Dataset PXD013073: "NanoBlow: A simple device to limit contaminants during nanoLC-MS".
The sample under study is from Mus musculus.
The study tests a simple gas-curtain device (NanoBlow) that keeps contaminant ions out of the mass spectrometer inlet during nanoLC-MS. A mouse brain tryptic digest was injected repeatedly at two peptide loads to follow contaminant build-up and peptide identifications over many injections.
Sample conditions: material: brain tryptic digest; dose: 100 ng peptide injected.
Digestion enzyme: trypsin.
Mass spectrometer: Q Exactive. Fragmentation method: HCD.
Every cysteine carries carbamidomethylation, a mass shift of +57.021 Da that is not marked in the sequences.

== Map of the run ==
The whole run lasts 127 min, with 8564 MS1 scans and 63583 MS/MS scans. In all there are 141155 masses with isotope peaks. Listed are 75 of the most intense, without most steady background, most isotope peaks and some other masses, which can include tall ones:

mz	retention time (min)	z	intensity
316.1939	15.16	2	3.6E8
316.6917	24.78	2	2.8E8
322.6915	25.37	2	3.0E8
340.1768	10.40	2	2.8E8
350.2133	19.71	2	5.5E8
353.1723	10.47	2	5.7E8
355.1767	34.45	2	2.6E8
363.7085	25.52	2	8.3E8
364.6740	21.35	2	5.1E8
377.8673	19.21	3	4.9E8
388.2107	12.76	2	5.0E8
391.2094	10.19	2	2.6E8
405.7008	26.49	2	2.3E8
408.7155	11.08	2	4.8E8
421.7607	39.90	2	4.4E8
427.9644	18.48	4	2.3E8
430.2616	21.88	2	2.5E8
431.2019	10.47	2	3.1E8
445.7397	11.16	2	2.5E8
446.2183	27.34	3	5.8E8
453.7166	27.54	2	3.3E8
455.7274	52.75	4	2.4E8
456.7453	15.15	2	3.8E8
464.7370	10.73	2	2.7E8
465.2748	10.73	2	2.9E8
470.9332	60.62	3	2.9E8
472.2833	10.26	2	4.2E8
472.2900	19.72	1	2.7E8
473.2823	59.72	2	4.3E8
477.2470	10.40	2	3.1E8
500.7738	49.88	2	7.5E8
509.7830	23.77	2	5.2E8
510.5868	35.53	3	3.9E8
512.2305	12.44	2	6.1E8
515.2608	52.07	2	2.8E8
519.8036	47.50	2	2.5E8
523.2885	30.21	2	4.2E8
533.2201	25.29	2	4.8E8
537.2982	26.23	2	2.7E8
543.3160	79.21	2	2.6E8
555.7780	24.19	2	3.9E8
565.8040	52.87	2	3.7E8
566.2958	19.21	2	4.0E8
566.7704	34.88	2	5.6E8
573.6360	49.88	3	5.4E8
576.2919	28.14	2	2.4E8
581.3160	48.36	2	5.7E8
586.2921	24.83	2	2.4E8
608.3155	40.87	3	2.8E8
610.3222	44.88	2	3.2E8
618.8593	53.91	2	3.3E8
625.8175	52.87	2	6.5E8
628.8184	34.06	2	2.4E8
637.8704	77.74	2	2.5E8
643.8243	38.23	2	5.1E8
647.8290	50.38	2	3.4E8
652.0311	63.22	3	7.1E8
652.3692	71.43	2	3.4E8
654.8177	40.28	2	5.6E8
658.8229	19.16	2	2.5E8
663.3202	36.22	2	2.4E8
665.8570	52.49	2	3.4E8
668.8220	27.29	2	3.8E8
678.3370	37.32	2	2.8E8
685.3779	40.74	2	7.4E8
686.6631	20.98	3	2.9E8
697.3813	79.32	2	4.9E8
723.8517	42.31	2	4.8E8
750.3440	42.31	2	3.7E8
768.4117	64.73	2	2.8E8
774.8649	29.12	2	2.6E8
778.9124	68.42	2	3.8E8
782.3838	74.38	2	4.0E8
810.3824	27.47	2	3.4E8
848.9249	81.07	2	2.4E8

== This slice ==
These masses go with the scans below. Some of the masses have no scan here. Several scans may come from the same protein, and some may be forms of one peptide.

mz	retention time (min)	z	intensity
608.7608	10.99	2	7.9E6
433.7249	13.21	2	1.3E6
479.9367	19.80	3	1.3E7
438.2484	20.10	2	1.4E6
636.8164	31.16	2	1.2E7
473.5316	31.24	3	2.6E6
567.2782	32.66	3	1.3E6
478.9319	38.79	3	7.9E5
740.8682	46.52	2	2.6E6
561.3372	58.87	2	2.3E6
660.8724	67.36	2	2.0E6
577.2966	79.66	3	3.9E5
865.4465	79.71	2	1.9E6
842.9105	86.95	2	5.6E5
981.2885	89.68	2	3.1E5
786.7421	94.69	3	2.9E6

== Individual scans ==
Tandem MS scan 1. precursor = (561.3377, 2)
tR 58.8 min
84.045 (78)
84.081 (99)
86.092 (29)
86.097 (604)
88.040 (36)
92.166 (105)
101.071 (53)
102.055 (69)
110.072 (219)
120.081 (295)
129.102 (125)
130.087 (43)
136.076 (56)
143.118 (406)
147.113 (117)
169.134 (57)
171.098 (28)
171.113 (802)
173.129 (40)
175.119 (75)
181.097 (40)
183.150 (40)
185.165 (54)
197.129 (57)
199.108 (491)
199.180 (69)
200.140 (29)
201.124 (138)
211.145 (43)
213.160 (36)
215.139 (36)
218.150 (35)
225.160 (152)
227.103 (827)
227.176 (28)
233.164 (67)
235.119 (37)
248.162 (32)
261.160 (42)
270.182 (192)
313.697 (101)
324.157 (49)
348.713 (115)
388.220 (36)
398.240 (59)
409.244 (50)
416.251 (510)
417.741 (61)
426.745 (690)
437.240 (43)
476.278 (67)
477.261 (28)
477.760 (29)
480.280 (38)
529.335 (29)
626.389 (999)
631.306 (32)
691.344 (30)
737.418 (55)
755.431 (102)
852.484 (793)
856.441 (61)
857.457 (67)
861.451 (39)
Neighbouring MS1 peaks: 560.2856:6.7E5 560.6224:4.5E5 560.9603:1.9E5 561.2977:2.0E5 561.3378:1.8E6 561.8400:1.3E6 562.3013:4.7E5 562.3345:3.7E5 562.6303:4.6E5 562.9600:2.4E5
Possible sequences:
1) GLVPEPLPTAK (high)
Protein: Ankyrin-2 (Ank2, Q8C8R3)
Fragment assignments:
84.045 (78) Imm-E-H2O
84.081 (99) Imm-K-NH3
86.092 (29) ?
86.097 (604) Imm-L/I
88.040 (36) ?
92.166 (105) ?
101.071 (53) ?
102.055 (69) Imm-E
110.072 (219) ?
120.081 (295) ?
129.102 (125) y1-H2O
130.087 (43) y1-NH3
136.076 (56) ?
143.118 (406) a2
147.113 (117) y1
169.134 (57) internal-VP-CO
171.098 (28) ?
171.113 (802) b2
173.129 (40) ?
175.119 (75) ?
181.097 (40) internal-PT-H2O
183.150 (40) internal-PL-CO
185.165 (54) internal-LV-CO
197.129 (57) internal-VP
199.108 (491) internal-PT
199.180 (69) ?
200.140 (29) y2-H2O
201.124 (138) y2-NH3
211.145 (43) internal-PL
213.160 (36) internal-LV
215.139 (36) ?
218.150 (35) y2
225.160 (152) ?
227.103 (827) internal-PE
227.176 (28) ?
233.164 (67) ?
235.119 (37) ?
248.162 (32) ?
261.160 (42) ?
270.182 (192) b3
313.697 (101) y6++
324.157 (49) internal-PEP
348.713 (115) ?
388.220 (36) ?
398.240 (59) y4-H2O
409.244 (50) internal-PLPT
416.251 (510) y4
417.741 (61) y8-H2O++
426.745 (690) y8++
437.240 (43) internal-PEPL
476.278 (67) y9++
477.261 (28) ?
477.760 (29) ?
480.280 (38) internal-PLPTA
529.335 (29) y5
626.389 (999) y6
631.306 (32) ?
691.344 (30) ?
737.418 (55) y7-H2O
755.431 (102) y7
852.484 (793) y8
856.441 (61) ?
857.457 (67) ?
861.451 (39) ?

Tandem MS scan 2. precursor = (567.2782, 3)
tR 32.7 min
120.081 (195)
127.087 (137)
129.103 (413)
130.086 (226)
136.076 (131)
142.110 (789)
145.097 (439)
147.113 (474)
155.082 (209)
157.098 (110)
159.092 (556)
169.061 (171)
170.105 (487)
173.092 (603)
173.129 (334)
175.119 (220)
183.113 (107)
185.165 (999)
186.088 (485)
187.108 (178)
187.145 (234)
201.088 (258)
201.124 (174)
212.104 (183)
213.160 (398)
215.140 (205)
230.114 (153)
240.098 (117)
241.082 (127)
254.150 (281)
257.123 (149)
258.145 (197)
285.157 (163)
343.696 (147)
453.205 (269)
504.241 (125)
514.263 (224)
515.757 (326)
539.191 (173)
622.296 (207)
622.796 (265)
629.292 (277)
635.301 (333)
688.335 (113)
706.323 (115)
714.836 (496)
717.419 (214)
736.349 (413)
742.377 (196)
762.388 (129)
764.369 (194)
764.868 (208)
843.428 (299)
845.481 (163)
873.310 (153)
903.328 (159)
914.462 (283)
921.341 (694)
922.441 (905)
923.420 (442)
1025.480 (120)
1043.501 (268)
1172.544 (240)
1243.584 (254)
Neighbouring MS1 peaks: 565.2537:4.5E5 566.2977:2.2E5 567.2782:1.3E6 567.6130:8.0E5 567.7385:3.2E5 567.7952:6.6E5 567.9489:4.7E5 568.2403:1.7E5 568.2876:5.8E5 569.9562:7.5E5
Possible sequences:
1) ATVGQAEEATIDHTEK (high)
Protein: A-kinase anchor protein 5 (Akap5, D3YVF0)
Fragment assignments:
120.081 (195) ?
127.087 (137) ?
129.103 (413) y1-H2O
130.086 (226) y1-NH3
136.076 (131) ?
142.110 (789) ?
145.097 (439) a2
147.113 (474) y1
155.082 (209) b2-H2O
157.098 (110) ?
159.092 (556) ?
169.061 (171) ?
170.105 (487) ?
173.092 (603) b2
173.129 (334) ?
175.119 (220) ?
183.113 (107) ?
185.165 (999) ?
186.088 (485) ?
187.108 (178) ?
187.145 (234) ?
201.088 (258) ?
201.124 (174) ?
212.104 (183) ?
213.160 (398) ?
215.140 (205) ?
230.114 (153) ?
240.098 (117) ?
241.082 (127) ?
254.150 (281) b3-H2O
257.123 (149) internal-GQA
258.145 (197) y2-H2O
285.157 (163) internal-VGQ
343.696 (147) ?
453.205 (269) ?
504.241 (125) ?
514.263 (224) y4
515.757 (326) ?
539.191 (173) ?
622.296 (207) y11++
622.796 (265) y11++ isotope
629.292 (277) y5
635.301 (333) ?
688.335 (113) ?
706.323 (115) y13-NH3++
714.836 (496) y13++
717.419 (214) ?
736.349 (413) ?
742.377 (196) y6
762.388 (129) ?
764.369 (194) y14++
764.868 (208) y14++ isotope
843.428 (299) y7
845.481 (163) ?
873.310 (153) ?
903.328 (159) ?
914.462 (283) y8
921.341 (694) ?
922.441 (905) ?
923.420 (442) ?
1025.480 (120) y9-H2O
1043.501 (268) y9
1172.544 (240) y10
1243.584 (254) y11

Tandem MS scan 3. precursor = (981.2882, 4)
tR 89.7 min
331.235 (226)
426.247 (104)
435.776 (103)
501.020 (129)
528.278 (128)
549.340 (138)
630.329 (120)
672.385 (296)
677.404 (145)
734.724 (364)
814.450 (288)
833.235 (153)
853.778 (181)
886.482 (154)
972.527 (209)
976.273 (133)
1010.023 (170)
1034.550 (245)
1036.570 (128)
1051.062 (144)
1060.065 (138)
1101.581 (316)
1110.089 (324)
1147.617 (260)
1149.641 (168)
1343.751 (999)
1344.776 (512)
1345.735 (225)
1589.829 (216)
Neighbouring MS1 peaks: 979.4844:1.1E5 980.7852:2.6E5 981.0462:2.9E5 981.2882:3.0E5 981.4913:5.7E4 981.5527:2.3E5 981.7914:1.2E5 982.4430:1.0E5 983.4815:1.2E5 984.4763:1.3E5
Possible sequences:
1) ITSKPQGTNQIQKPTPSPDVTIGTSPVLDEIQFAALK via the M+2 peak (fairly high)
Protein: SURP and G-patch domain-containing protein 2 (Sugp2, Q8CH09)
Fragment assignments:
331.235 (226) y3
426.247 (104) ?
435.776 (103) ?
501.020 (129) ?
528.278 (128) b10++
549.340 (138) y5
630.329 (120) ?
672.385 (296) y12++
677.404 (145) y6
734.724 (364) ?
814.450 (288) ?
833.235 (153) ?
853.778 (181) ?
886.482 (154) ?
972.527 (209) ?
976.273 (133) parent-H2O++++
1010.023 (170) b19++
1034.550 (245) y9
1036.570 (128) y29+++
1051.062 (144) b20-NH3++
1060.065 (138) ?
1101.581 (316) b21-NH3++
1110.089 (324) b21++
1147.617 (260) y10
1149.641 (168) ?
1343.751 (999) y12
1344.776 (512) ?
1345.735 (225) ?
1589.829 (216) ?

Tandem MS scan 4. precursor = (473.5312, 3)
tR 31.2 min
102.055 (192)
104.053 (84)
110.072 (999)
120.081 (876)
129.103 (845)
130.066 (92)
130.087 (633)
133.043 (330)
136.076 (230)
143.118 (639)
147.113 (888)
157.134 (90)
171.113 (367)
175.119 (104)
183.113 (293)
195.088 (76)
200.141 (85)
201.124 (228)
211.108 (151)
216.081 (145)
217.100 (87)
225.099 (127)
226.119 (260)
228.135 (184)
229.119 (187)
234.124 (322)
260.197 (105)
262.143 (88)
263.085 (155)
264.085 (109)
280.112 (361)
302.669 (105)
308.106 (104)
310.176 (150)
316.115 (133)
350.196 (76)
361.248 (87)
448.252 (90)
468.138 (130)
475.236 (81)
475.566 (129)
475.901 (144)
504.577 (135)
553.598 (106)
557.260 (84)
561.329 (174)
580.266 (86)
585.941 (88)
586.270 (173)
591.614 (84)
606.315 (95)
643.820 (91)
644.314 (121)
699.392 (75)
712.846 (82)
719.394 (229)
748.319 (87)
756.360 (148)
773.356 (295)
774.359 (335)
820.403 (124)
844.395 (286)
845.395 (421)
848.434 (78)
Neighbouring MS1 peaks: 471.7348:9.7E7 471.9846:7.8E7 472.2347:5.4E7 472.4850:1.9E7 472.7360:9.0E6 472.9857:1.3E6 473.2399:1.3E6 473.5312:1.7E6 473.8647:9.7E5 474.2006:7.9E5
Possible sequences:
1) CFCMTDDKVDK (high)
Protein: Ankyrin-2 (Ank2, Q8C8R3)
Fragment assignments:
102.055 (192) ?
104.053 (84) Imm-M
110.072 (999) ?
120.081 (876) Imm-F
129.103 (845) y1-H2O
130.066 (92) ?
130.087 (633) y1-NH3
133.043 (330) a1
136.076 (230) ?
143.118 (639) ?
147.113 (888) y1
157.134 (90) ?
171.113 (367) ?
175.119 (104) ?
183.113 (293) ?
195.088 (76) ?
200.141 (85) ?
201.124 (228) ?
211.108 (151) ?
216.081 (145) ?
217.100 (87) ?
225.099 (127) ?
226.119 (260) ?
228.135 (184) ?
229.119 (187) ?
234.124 (322) ?
260.197 (105) ?
262.143 (88) y2
263.085 (155) ?
264.085 (109) ?
280.112 (361) a2
302.669 (105) y5++
308.106 (104) b2
310.176 (150) ?
316.115 (133) ?
350.196 (76) ?
361.248 (87) ?
448.252 (90) ?
468.138 (130) b3
475.236 (81) ?
475.566 (129) ?
475.901 (144) ?
504.577 (135) ?
553.598 (106) ?
557.260 (84) ?
561.329 (174) ?
580.266 (86) ?
585.941 (88) ?
586.270 (173) ?
591.614 (84) ?
606.315 (95) ?
643.820 (91) ?
644.314 (121) ?
699.392 (75) ?
712.846 (82) ?
719.394 (229) ?
748.319 (87) ?
756.360 (148) ?
773.356 (295) ?
774.359 (335) ?
820.403 (124) y7
844.395 (286) ?
845.395 (421) ?
848.434 (78) ?

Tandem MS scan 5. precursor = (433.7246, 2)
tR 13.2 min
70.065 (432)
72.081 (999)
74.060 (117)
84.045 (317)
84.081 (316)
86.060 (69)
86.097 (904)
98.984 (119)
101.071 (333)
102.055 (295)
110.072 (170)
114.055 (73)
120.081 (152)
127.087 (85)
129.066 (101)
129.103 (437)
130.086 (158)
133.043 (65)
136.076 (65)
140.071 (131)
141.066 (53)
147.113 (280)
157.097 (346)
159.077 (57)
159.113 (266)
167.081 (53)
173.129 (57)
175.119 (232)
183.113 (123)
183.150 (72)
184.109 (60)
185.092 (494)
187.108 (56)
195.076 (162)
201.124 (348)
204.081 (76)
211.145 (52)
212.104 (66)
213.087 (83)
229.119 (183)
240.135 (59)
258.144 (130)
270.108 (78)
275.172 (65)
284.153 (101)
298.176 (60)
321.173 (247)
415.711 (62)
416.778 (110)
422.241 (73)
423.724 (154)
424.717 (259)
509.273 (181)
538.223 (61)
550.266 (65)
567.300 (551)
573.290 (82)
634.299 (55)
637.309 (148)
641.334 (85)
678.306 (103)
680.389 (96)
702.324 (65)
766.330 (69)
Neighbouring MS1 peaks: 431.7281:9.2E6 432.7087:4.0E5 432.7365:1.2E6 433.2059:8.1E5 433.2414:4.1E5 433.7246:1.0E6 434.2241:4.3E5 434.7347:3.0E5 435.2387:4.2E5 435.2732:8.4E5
Possible sequences:
1) QTGASFQK (high)
Protein: Secretory carrier-associated membrane protein 3 (Scamp3, O35609)
Fragment assignments:
70.065 (432) ?
72.081 (999) ?
74.060 (117) Imm-T
84.045 (317) Imm-Q-NH3
84.081 (316) Imm-K-NH3
86.060 (69) ?
86.097 (904) ?
98.984 (119) ?
101.071 (333) a1
102.055 (295) ?
110.072 (170) ?
114.055 (73) ?
120.081 (152) Imm-F
127.087 (85) ?
129.066 (101) ?
129.103 (437) y1-H2O
130.086 (158) y1-NH3
133.043 (65) ?
136.076 (65) ?
140.071 (131) ?
141.066 (53) ?
147.113 (280) y1
157.097 (346) ?
159.077 (57) ?
159.113 (266) ?
167.081 (53) ?
173.129 (57) ?
175.119 (232) ?
183.113 (123) ?
183.150 (72) ?
184.109 (60) ?
185.092 (494) ?
187.108 (56) ?
195.076 (162) ?
201.124 (348) ?
204.081 (76) ?
211.145 (52) ?
212.104 (66) b2-H2O
213.087 (83) b2-NH3
229.119 (183) ?
240.135 (59) ?
258.144 (130) y2-NH3
270.108 (78) b3-NH3
275.172 (65) y2
284.153 (101) ?
298.176 (60) ?
321.173 (247) ?
415.711 (62) ?
416.778 (110) ?
422.241 (73) y3
423.724 (154) ?
424.717 (259) parent-H2O++
509.273 (181) y4
538.223 (61) ?
550.266 (65) ?
567.300 (551) ?
573.290 (82) ?
634.299 (55) ?
637.309 (148) ?
641.334 (85) ?
678.306 (103) ?
680.389 (96) ?
702.324 (65) b7-H2O
766.330 (69) ?

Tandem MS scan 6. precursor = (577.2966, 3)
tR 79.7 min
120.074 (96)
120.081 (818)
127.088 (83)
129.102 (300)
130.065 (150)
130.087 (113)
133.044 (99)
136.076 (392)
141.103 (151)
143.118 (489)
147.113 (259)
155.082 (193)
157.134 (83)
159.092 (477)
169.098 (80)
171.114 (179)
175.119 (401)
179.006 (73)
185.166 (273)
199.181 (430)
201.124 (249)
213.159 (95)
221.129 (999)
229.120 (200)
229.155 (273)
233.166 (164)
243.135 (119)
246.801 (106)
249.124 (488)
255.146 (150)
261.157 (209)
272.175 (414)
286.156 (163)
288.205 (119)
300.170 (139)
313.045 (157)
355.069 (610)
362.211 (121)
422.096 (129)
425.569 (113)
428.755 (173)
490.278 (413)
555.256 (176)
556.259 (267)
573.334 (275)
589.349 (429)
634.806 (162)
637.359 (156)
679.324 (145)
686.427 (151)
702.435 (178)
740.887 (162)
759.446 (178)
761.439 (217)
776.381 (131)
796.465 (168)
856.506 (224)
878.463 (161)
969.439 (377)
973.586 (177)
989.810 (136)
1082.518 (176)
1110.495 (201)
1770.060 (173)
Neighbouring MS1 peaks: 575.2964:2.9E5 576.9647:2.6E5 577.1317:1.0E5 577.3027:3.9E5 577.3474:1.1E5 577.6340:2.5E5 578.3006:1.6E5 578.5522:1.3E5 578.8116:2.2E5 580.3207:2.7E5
Possible sequences:
1) IWCTEPSPGIVAFPR (high)
Protein: BDNF/NT-3 growth factors receptor (Ntrk2, P15209)
Fragment assignments:
120.074 (96) ?
120.081 (818) Imm-F
127.088 (83) ?
129.102 (300) ?
130.065 (150) ?
130.087 (113) ?
133.044 (99) Imm-C(cam)
136.076 (392) ?
141.103 (151) ?
143.118 (489) ?
147.113 (259) ?
155.082 (193) ?
157.134 (83) ?
159.092 (477) Imm-W
169.098 (80) ?
171.114 (179) ?
175.119 (401) y1
179.006 (73) ?
185.166 (273) ?
199.181 (430) ?
201.124 (249) ?
213.159 (95) ?
221.129 (999) ?
229.120 (200) ?
229.155 (273) ?
233.166 (164) ?
243.135 (119) ?
246.801 (106) ?
249.124 (488) ?
255.146 (150) y2-NH3
261.157 (209) ?
272.175 (414) y2
286.156 (163) ?
288.205 (119) ?
300.170 (139) b2
313.045 (157) ?
355.069 (610) ?
362.211 (121) ?
422.096 (129) ?
425.569 (113) ?
428.755 (173) y8++
490.278 (413) y4
555.256 (176) ?
556.259 (267) ?
573.334 (275) ?
589.349 (429) y5
634.806 (162) ?
637.359 (156) ?
679.324 (145) ?
686.427 (151) ?
702.435 (178) y6
740.887 (162) ?
759.446 (178) y7
761.439 (217) ?
776.381 (131) ?
796.465 (168) ?
856.506 (224) y8
878.463 (161) ?
969.439 (377) ?
973.586 (177) ?
989.810 (136) ?
1082.518 (176) ?
1110.495 (201) ?
1770.060 (173) ?

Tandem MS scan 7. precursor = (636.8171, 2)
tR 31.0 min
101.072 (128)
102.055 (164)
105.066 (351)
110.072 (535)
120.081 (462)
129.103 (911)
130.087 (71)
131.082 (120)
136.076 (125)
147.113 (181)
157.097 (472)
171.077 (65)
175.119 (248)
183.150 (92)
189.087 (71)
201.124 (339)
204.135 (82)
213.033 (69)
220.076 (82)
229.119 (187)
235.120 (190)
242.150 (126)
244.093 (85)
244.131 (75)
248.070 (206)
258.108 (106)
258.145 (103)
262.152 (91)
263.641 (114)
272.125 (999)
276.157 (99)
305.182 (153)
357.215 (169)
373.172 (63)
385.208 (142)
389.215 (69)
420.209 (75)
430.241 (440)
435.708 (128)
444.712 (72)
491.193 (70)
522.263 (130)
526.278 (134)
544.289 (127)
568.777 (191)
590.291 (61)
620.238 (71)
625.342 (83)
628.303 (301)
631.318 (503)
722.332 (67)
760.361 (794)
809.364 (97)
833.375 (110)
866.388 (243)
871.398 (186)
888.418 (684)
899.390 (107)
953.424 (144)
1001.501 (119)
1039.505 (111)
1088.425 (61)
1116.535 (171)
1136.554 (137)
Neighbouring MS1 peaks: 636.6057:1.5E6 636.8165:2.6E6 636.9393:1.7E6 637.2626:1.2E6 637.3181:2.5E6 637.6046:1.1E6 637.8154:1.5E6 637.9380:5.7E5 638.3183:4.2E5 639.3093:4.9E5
Possible sequences:
1) GVDLQESNPASR (high)
Protein: Ras-related protein Rab-5C (Rab5c, P35278)
Fragment assignments:
101.072 (128) Imm-Q
102.055 (164) Imm-E
105.066 (351) ?
110.072 (535) ?
120.081 (462) ?
129.103 (911) a2
130.087 (71) ?
131.082 (120) ?
136.076 (125) ?
147.113 (181) ?
157.097 (472) b2
171.077 (65) ?
175.119 (248) y1
183.150 (92) ?
189.087 (71) ?
201.124 (339) internal-DL-CO
204.135 (82) ?
213.033 (69) ?
220.076 (82) ?
229.119 (187) internal-DL
235.120 (190) ?
242.150 (126) internal-LQ
244.093 (85) ?
244.131 (75) a3
248.070 (206) ?
258.108 (106) internal-QE
258.145 (103) ?
262.152 (91) y2
263.641 (114) ?
272.125 (999) b3
276.157 (99) ?
305.182 (153) ?
357.215 (169) a4
373.172 (63) ?
385.208 (142) b4
389.215 (69) ?
420.209 (75) ?
430.241 (440) y4
435.708 (128) y8-H2O++
444.712 (72) y8++
491.193 (70) ?
522.263 (130) ?
526.278 (134) y5-H2O
544.289 (127) y5
568.777 (191) ?
590.291 (61) ?
620.238 (71) ?
625.342 (83) ?
628.303 (301) parent-NH3++
631.318 (503) y6
722.332 (67) ?
760.361 (794) y7
809.364 (97) ?
833.375 (110) ?
866.388 (243) ?
871.398 (186) y8-NH3
888.418 (684) y8
899.390 (107) ?
953.424 (144) ?
1001.501 (119) y9
1039.505 (111) ?
1088.425 (61) ?
1116.535 (171) y10
1136.554 (137) ?

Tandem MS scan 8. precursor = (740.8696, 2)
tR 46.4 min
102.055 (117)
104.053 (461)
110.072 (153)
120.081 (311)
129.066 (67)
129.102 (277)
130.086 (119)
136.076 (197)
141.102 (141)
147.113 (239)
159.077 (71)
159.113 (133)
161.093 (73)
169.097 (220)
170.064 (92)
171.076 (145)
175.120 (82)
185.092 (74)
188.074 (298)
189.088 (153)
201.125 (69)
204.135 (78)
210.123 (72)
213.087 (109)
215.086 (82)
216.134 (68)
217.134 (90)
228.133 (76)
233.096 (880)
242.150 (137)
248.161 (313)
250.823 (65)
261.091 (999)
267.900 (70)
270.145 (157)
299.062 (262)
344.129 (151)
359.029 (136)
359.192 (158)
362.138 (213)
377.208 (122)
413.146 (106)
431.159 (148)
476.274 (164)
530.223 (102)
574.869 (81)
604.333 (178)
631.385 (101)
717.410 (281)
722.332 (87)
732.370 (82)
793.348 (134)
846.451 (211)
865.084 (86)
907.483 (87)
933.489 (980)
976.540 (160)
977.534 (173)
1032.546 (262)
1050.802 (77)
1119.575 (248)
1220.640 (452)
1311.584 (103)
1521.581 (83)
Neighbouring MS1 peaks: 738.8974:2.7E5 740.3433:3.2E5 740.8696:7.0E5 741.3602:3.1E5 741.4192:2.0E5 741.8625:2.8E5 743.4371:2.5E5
Possible sequences:
1) METSVSEIQVETK (high)
Protein: A-kinase anchor protein 5 (Akap5, D3YVF0)
Fragment assignments:
102.055 (117) Imm-E
104.053 (461) Imm-M
110.072 (153) ?
120.081 (311) ?
129.066 (67) ?
129.102 (277) y1-H2O
130.086 (119) y1-NH3
136.076 (197) ?
141.102 (141) ?
147.113 (239) y1
159.077 (71) ?
159.113 (133) ?
161.093 (73) internal-TS-CO
169.097 (220) ?
170.064 (92) ?
171.076 (145) internal-TS-H2O
175.120 (82) ?
185.092 (74) ?
188.074 (298) ?
189.088 (153) internal-TS
201.125 (69) ?
204.135 (78) ?
210.123 (72) ?
213.087 (109) ?
215.086 (82) ?
216.134 (68) ?
217.134 (90) ?
228.133 (76) internal-QV
233.096 (880) a2
242.150 (137) internal-IQ
248.161 (313) y2
250.823 (65) ?
261.091 (999) b2
267.900 (70) ?
270.145 (157) ?
299.062 (262) ?
344.129 (151) b3-H2O
359.029 (136) ?
359.192 (158) y3-H2O
362.138 (213) b3
377.208 (122) y3
413.146 (106) ?
431.159 (148) b4-H2O
476.274 (164) y4
530.223 (102) b5-H2O
574.869 (81) ?
604.333 (178) y5
631.385 (101) ?
717.410 (281) y6
722.332 (87) ?
732.370 (82) ?
793.348 (134) ?
846.451 (211) y7
865.084 (86) ?
907.483 (87) ?
933.489 (980) y8
976.540 (160) ?
977.534 (173) ?
1032.546 (262) y9
1050.802 (77) ?
1119.575 (248) y10
1220.640 (452) y11
1311.584 (103) ?
1521.581 (83) ?

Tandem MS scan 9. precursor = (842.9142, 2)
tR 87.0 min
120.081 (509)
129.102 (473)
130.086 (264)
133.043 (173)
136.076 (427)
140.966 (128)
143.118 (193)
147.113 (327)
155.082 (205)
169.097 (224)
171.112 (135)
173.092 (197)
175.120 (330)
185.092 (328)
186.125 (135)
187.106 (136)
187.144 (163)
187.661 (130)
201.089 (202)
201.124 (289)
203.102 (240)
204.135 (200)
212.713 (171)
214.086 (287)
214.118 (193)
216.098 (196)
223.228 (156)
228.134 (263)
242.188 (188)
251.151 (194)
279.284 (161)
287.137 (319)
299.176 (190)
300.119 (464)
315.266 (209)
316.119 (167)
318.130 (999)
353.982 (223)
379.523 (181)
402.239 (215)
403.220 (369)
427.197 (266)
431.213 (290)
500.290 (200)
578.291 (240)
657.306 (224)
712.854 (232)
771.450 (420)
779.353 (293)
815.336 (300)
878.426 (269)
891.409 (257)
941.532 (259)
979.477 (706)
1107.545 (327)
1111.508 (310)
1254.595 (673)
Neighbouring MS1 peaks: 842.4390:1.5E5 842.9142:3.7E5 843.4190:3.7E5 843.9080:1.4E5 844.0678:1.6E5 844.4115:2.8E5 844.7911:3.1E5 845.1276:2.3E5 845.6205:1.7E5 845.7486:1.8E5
Possible sequences:
1) TTDIFQTVDLW(diox)EGK (fairly high)
Protein: Transgelin-3 (Tagln3, Q9R1Q8) (or a close relative)
Fragment assignments:
120.081 (509) Imm-F
129.102 (473) y1-H2O
130.086 (264) y1-NH3
133.043 (173) ?
136.076 (427) ?
140.966 (128) ?
143.118 (193) ?
147.113 (327) y1
155.082 (205) ?
169.097 (224) ?
171.112 (135) ?
173.092 (197) ?
175.120 (330) ?
185.092 (328) b2-H2O
186.125 (135) y2-H2O
187.106 (136) y2-NH3
187.144 (163) ?
187.661 (130) ?
201.089 (202) ?
201.124 (289) ?
203.102 (240) b2
204.135 (200) y2
212.713 (171) ?
214.086 (287) ?
214.118 (193) ?
216.098 (196) ?
223.228 (156) ?
228.134 (263) ?
242.188 (188) ?
251.151 (194) ?
279.284 (161) ?
287.137 (319) ?
299.176 (190) ?
300.119 (464) b3-H2O
315.266 (209) ?
316.119 (167) ?
318.130 (999) b3
353.982 (223) ?
379.523 (181) ?
402.239 (215) ?
403.220 (369) a4
427.197 (266) ?
431.213 (290) b4
500.290 (200) ?
578.291 (240) b5
657.306 (224) ?
712.854 (232) ?
771.450 (420) ?
779.353 (293) y6
815.336 (300) ?
878.426 (269) y7
891.409 (257) ?
941.532 (259) ?
979.477 (706) y8
1107.545 (327) y9
1111.508 (310) ?
1254.595 (673) y10

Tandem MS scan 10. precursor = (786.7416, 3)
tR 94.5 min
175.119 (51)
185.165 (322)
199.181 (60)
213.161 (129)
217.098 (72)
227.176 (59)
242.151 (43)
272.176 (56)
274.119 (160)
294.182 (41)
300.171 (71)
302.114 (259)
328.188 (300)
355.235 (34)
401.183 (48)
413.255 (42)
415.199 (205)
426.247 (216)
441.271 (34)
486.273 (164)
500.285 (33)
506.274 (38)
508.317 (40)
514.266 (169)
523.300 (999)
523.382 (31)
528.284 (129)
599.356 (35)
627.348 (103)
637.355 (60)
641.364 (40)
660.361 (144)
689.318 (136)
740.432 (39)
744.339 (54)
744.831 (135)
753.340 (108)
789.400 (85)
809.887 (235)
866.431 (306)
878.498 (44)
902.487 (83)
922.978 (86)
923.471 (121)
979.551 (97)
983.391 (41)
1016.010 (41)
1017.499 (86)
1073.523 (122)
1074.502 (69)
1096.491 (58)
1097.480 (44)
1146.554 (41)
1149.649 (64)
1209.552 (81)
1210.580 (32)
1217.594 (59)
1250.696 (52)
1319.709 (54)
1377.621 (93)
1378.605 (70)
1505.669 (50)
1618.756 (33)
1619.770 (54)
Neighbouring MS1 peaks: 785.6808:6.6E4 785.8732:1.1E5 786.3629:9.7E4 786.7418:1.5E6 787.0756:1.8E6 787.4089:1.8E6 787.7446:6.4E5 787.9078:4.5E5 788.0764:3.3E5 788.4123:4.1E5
Possible sequences:
1) LVDWIILQCAEDIEHPPPGR (high)
Protein: Transgelin-3 (Tagln3, Q9R1Q8)
Fragment assignments:
175.119 (51) y1
185.165 (322) a2
199.181 (60) internal-II-CO
213.161 (129) b2
217.098 (72) ?
227.176 (59) internal-II
242.151 (43) internal-LQ
272.176 (56) internal-WI-CO
274.119 (160) internal-DW-CO
294.182 (41) ?
300.171 (71) internal-WI
302.114 (259) internal-DW
328.188 (300) b3
355.235 (34) internal-ILQ
401.183 (48) internal-VDW
413.255 (42) internal-WII
415.199 (205) internal-DWI
426.247 (216) y4
441.271 (34) ?
486.273 (164) a4
500.285 (33) ?
506.274 (38) y5-NH3
508.317 (40) ?
514.266 (169) b4
523.300 (999) y5
523.382 (31) ?
528.284 (129) internal-DWII
599.356 (35) a5
627.348 (103) b5
637.355 (60) ?
641.364 (40) ?
660.361 (144) y6
689.318 (136) y12++
740.432 (39) b6
744.339 (54) y13-H2O++
744.831 (135) y13-NH3++
753.340 (108) y13++
789.400 (85) y7
809.887 (235) y14++
866.431 (306) y15++
878.498 (44) ?
902.487 (83) y8
922.978 (86) y16++
923.471 (121) ?
979.551 (97) ?
983.391 (41) ?
1016.010 (41) y17++
1017.499 (86) ?
1073.523 (122) y18++
1074.502 (69) ?
1096.491 (58) ?
1097.480 (44) ?
1146.554 (41) y10
1149.649 (64) ?
1209.552 (81) ?
1210.580 (32) ?
1217.594 (59) y11
1250.696 (52) ?
1319.709 (54) ?
1377.621 (93) y12
1378.605 (70) ?
1505.669 (50) y13
1618.756 (33) y14
1619.770 (54) y14 isotope

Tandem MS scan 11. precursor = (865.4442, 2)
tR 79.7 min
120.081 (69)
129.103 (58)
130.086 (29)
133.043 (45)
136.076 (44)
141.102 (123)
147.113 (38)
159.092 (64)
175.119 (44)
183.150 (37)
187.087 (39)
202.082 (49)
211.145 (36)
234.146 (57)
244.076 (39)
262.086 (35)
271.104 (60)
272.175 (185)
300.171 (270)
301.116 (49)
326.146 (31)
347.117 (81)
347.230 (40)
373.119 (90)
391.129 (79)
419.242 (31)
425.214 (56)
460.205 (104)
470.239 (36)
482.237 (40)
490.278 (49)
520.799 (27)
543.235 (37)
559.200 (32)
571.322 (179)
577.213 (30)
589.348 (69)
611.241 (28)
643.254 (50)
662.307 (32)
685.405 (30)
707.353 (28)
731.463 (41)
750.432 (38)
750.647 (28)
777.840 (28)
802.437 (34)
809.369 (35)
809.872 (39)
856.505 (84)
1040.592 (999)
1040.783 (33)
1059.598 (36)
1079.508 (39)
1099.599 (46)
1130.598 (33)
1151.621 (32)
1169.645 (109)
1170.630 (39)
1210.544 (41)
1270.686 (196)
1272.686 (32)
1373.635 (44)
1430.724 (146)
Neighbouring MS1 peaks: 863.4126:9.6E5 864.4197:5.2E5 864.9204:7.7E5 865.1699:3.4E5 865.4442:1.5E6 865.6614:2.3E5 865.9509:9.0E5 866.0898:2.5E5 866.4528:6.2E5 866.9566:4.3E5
Same neutral mass as scan 6, in a different charge state and at about the same time. The peaks in common include scan 6's b2, y1, y2, y4, y5 and y8.
Possible sequences:
1) IWCTEPSPGIVAFPR (high)
Protein: BDNF/NT-3 growth factors receptor (Ntrk2, P15209)
Fragment assignments:
120.081 (69) Imm-F
129.103 (58) ?
130.086 (29) ?
133.043 (45) Imm-C(cam)
136.076 (44) ?
141.102 (123) ?
147.113 (38) ?
159.092 (64) Imm-W
175.119 (44) y1
183.150 (37) ?
187.087 (39) ?
202.082 (49) ?
211.145 (36) ?
234.146 (57) ?
244.076 (39) internal-CT-H2O
262.086 (35) internal-CT
271.104 (60) ?
272.175 (185) y2
300.171 (270) b2
301.116 (49) ?
326.146 (31) ?
347.117 (81) internal-WC
347.230 (40) ?
373.119 (90) internal-CTE-H2O
391.129 (79) internal-CTE
419.242 (31) y3
425.214 (56) ?
460.205 (104) b3
470.239 (36) ?
482.237 (40) ?
490.278 (49) y4
520.799 (27) y10++
543.235 (37) b4-H2O
559.200 (32) ?
571.322 (179) ?
577.213 (30) internal-WCTE
589.348 (69) y5
611.241 (28) ?
643.254 (50) ?
662.307 (32) ?
685.405 (30) y6-NH3
707.353 (28) y13-NH3++
731.463 (41) ?
750.432 (38) ?
750.647 (28) ?
777.840 (28) ?
802.437 (34) ?
809.369 (35) ?
809.872 (39) ?
856.505 (84) y8
1040.592 (999) y10
1040.783 (33) ?
1059.598 (36) ?
1079.508 (39) ?
1099.599 (46) ?
1130.598 (33) ?
1151.621 (32) y11-H2O
1169.645 (109) y11
1170.630 (39) ?
1210.544 (41) ?
1270.686 (196) y12
1272.686 (32) ?
1373.635 (44) ?
1430.724 (146) y13

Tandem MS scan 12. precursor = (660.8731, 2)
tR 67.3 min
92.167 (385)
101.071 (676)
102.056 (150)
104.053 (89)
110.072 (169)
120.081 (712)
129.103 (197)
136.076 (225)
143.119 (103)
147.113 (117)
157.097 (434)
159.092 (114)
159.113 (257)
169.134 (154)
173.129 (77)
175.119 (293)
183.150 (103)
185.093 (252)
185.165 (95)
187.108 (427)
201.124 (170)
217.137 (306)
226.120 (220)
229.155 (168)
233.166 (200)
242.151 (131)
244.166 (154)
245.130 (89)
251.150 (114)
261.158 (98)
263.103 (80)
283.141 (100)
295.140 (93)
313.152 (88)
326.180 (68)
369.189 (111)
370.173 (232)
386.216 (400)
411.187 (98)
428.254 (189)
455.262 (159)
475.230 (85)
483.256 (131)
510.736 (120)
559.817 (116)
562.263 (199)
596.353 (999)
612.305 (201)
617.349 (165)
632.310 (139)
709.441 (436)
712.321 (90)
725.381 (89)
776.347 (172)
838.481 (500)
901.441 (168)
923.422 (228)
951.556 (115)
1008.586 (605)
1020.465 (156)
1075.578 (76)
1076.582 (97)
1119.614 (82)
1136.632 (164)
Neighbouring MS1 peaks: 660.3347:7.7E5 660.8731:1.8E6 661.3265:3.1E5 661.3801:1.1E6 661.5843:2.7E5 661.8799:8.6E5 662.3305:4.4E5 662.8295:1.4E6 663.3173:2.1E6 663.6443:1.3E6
Possible sequences:
1) SPQGLELPLPNR (high)
Protein: Ankyrin-2 (Ank2, Q8C8R3)
Fragment assignments:
92.167 (385) ?
101.071 (676) Imm-Q
102.056 (150) Imm-E
104.053 (89) ?
110.072 (169) ?
120.081 (712) ?
129.103 (197) ?
136.076 (225) ?
143.119 (103) ?
147.113 (117) ?
157.097 (434) a2
159.092 (114) ?
159.113 (257) ?
169.134 (154) ?
173.129 (77) ?
175.119 (293) y1
183.150 (103) ?
185.093 (252) b2
185.165 (95) ?
187.108 (427) ?
201.124 (170) ?
217.137 (306) ?
226.120 (220) internal-PQ
229.155 (168) ?
233.166 (200) ?
242.151 (131) ?
244.166 (154) ?
245.130 (89) ?
251.150 (114) ?
261.158 (98) ?
263.103 (80) ?
283.141 (100) internal-PQG
295.140 (93) b3-H2O
313.152 (88) b3
326.180 (68) ?
369.189 (111) y3-NH3
370.173 (232) b4
386.216 (400) y3
411.187 (98) ?
428.254 (189) ?
455.262 (159) a5
475.230 (85) ?
483.256 (131) b5
510.736 (120) ?
559.817 (116) y10-H2O++
562.263 (199) ?
596.353 (999) y5
612.305 (201) b6
617.349 (165) y11++
632.310 (139) ?
709.441 (436) y6
712.321 (90) ?
725.381 (89) b7
776.347 (172) ?
838.481 (500) y7
901.441 (168) ?
923.422 (228) ?
951.556 (115) y8
1008.586 (605) y9
1020.465 (156) ?
1075.578 (76) ?
1076.582 (97) ?
1119.614 (82) y10-NH3
1136.632 (164) y10

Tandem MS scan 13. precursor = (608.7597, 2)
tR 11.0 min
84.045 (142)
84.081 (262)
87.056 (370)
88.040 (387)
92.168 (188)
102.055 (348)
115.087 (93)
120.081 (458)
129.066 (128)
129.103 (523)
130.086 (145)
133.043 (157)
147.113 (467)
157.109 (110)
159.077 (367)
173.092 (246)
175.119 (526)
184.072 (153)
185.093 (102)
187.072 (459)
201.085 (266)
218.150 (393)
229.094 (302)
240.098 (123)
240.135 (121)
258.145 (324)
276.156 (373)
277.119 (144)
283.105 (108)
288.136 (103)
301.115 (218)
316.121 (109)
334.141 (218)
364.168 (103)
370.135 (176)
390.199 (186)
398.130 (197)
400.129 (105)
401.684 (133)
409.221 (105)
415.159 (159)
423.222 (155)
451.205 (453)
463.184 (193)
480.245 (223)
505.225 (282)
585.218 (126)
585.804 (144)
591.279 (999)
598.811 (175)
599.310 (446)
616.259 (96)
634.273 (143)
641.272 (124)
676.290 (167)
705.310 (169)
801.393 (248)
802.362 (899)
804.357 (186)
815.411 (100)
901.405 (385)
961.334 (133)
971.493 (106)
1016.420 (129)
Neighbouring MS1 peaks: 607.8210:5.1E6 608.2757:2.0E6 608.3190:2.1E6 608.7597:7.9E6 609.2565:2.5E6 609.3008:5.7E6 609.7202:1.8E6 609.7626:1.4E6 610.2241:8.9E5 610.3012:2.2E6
Possible sequences:
1) AEDPQDEQER (high)
Protein: Ankyrin-2 (Ank2, Q8C8R3)
Fragment assignments:
84.045 (142) Imm-E-H2O
84.081 (262) ?
87.056 (370) ?
88.040 (387) Imm-D
92.168 (188) ?
102.055 (348) Imm-E
115.087 (93) ?
120.081 (458) ?
129.066 (128) ?
129.103 (523) ?
130.086 (145) ?
133.043 (157) ?
147.113 (467) ?
157.109 (110) y1-H2O
159.077 (367) ?
173.092 (246) a2
175.119 (526) y1
184.072 (153) ?
185.093 (102) ?
187.072 (459) ?
201.085 (266) b2
218.150 (393) ?
229.094 (302) ?
240.098 (123) ?
240.135 (121) ?
258.145 (324) ?
276.156 (373) ?
277.119 (144) ?
283.105 (108) ?
288.136 (103) ?
301.115 (218) ?
316.121 (109) ?
334.141 (218) ?
364.168 (103) ?
370.135 (176) ?
390.199 (186) ?
398.130 (197) ?
400.129 (105) ?
401.684 (133) ?
409.221 (105) ?
415.159 (159) ?
423.222 (155) ?
451.205 (453) y7++
463.184 (193) ?
480.245 (223) ?
505.225 (282) ?
585.218 (126) ?
585.804 (144) ?
591.279 (999) ?
598.811 (175) ?
599.310 (446) ?
616.259 (96) ?
634.273 (143) ?
641.272 (124) ?
676.290 (167) y5
705.310 (169) ?
801.393 (248) ?
802.362 (899) ?
804.357 (186) y6
815.411 (100) ?
901.405 (385) y7
961.334 (133) ?
971.493 (106) ?
1016.420 (129) y8

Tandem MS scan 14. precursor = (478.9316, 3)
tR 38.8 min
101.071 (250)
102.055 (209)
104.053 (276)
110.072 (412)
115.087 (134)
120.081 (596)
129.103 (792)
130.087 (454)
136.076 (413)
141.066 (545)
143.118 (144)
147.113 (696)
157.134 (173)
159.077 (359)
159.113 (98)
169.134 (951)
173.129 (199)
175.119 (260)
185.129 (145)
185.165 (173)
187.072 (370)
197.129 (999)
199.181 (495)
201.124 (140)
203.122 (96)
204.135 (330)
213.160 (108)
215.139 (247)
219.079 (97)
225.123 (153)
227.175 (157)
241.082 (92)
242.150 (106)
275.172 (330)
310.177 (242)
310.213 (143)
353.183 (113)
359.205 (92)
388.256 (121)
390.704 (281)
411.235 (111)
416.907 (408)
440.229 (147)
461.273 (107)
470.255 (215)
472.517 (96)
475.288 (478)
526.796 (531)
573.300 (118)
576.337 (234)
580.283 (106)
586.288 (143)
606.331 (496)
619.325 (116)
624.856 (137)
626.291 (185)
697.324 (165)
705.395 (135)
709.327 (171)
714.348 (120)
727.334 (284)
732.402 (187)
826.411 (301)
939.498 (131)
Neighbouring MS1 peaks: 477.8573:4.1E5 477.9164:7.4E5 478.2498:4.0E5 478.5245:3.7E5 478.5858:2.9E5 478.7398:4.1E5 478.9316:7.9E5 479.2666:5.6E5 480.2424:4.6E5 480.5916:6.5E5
Possible sequences:
1) ADPVLLNNHSNLK (high)
Protein: Cell cycle exit and neuronal differentiation protein 1 (Cend1, Q9JKC6)
Fragment assignments:
101.071 (250) ?
102.055 (209) ?
104.053 (276) ?
110.072 (412) Imm-H
115.087 (134) ?
120.081 (596) ?
129.103 (792) y1-H2O
130.087 (454) y1-NH3
136.076 (413) ?
141.066 (545) ?
143.118 (144) ?
147.113 (696) y1
157.134 (173) ?
159.077 (359) a2
159.113 (98) ?
169.134 (951) ?
173.129 (199) ?
175.119 (260) ?
185.129 (145) ?
185.165 (173) ?
187.072 (370) b2
197.129 (999) ?
199.181 (495) ?
201.124 (140) ?
203.122 (96) ?
204.135 (330) ?
213.160 (108) ?
215.139 (247) ?
219.079 (97) ?
225.123 (153) ?
227.175 (157) ?
241.082 (92) ?
242.150 (106) ?
275.172 (330) ?
310.177 (242) ?
310.213 (143) internal-PVL
353.183 (113) ?
359.205 (92) ?
388.256 (121) ?
390.704 (281) ?
411.235 (111) ?
416.907 (408) y11+++
440.229 (147) ?
461.273 (107) y4
470.255 (215) y8++
472.517 (96) ?
475.288 (478) ?
526.796 (531) y9++
573.300 (118) ?
576.337 (234) y10++
580.283 (106) ?
586.288 (143) ?
606.331 (496) ?
619.325 (116) ?
624.856 (137) y11++
626.291 (185) ?
697.324 (165) ?
705.395 (135) b7-H2O
709.327 (171) ?
714.348 (120) ?
727.334 (284) ?
732.402 (187) ?
826.411 (301) y7
939.498 (131) y8

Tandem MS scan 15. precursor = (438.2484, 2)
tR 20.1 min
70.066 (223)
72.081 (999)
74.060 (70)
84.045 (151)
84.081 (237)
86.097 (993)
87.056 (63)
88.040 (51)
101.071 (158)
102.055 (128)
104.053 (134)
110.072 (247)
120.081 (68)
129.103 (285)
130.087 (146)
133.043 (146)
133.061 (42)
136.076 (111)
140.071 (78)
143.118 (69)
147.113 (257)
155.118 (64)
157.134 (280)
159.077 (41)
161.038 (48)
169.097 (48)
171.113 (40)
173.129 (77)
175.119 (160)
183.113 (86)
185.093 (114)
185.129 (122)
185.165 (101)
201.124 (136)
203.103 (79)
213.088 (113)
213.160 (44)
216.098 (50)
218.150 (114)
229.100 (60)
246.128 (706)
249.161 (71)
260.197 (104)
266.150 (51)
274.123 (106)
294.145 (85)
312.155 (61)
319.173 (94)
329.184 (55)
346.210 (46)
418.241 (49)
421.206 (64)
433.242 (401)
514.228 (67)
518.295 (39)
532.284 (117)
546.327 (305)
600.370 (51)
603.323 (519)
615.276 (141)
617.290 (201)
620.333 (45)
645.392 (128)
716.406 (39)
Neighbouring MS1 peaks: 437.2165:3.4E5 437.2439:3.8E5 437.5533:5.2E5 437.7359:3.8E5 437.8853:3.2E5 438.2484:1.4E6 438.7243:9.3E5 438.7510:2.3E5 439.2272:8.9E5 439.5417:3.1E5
Possible sequences:
1) ETVLSQAK (high)
Protein: A-kinase anchor protein 5 (Akap5, D3YVF0)
Fragment assignments:
70.066 (223) ?
72.081 (999) Imm-V
74.060 (70) Imm-T
84.045 (151) Imm-E-H2O
84.081 (237) Imm-K-NH3
86.097 (993) Imm-L/I
87.056 (63) ?
88.040 (51) ?
101.071 (158) Imm-Q
102.055 (128) a1
104.053 (134) ?
110.072 (247) ?
120.081 (68) ?
129.103 (285) y1-H2O
130.087 (146) y1-NH3
133.043 (146) ?
133.061 (42) ?
136.076 (111) ?
140.071 (78) ?
143.118 (69) ?
147.113 (257) y1
155.118 (64) ?
157.134 (280) ?
159.077 (41) ?
161.038 (48) ?
169.097 (48) ?
171.113 (40) ?
173.129 (77) ?
175.119 (160) ?
183.113 (86) ?
185.093 (114) ?
185.129 (122) ?
185.165 (101) ?
201.124 (136) y2-NH3
203.103 (79) a2
213.088 (113) b2-H2O
213.160 (44) ?
216.098 (50) ?
218.150 (114) y2
229.100 (60) ?
246.128 (706) ?
249.161 (71) ?
260.197 (104) ?
266.150 (51) ?
274.123 (106) ?
294.145 (85) ?
312.155 (61) b3-H2O
319.173 (94) ?
329.184 (55) y3-NH3
346.210 (46) y3
418.241 (49) ?
421.206 (64) ?
433.242 (401) y4
514.228 (67) ?
518.295 (39) ?
532.284 (117) ?
546.327 (305) y5
600.370 (51) ?
603.323 (519) ?
615.276 (141) ?
617.290 (201) ?
620.333 (45) ?
645.392 (128) y6
716.406 (39) ?

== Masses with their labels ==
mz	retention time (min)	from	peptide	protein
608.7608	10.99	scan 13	AEDPQDEQER	Ank2
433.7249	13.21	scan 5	QTGASFQK	Scamp3
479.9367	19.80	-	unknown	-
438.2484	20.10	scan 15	ETVLSQAK	Akap5
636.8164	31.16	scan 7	GVDLQESNPASR	Rab5c
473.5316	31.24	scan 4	CFCMTDDKVDK	Ank2
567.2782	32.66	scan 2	ATVGQAEEATIDHTEK	Akap5
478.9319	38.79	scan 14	ADPVLLNNHSNLK	Cend1
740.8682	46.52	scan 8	METSVSEIQVETK	Akap5
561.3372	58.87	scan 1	GLVPEPLPTAK	Ank2
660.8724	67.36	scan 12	SPQGLELPLPNR	Ank2
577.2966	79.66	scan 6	IWCTEPSPGIVAFPR	Ntrk2
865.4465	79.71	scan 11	IWCTEPSPGIVAFPR	Ntrk2
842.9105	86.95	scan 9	TTDIFQTVDLW(diox)EGK	Tagln3 (or a close relative)
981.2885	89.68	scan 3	ITSKPQGTNQIQKPTPSPDVTIGTSPVLDEIQFAALK via the M+2 peak	Sugp2
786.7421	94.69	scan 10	LVDWIILQCAEDIEHPPPGR	Tagln3

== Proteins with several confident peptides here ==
- Scans 1, 4, 12 and 13: 4 peptides of Ankyrin-2 (Ank2, Q8C8R3). These scans cover residues 1313-1323, 1709-1719, 2364-2375 and 3512-3521 of its 3898 residues.
- Scans 2, 8 and 15: 3 peptides of A-kinase anchor protein 5 (Akap5, D3YVF0). These scans cover residues 1-13, 361-368 and 378-393 of its 745 residues.
- Scans 9 and 10: 2 peptides of Transgelin-3 (Tagln3, Q9R1Q8). These scans cover residues 30-49 and 107-120 of its 199 residues. 1 of the peptides could also come from a close relative.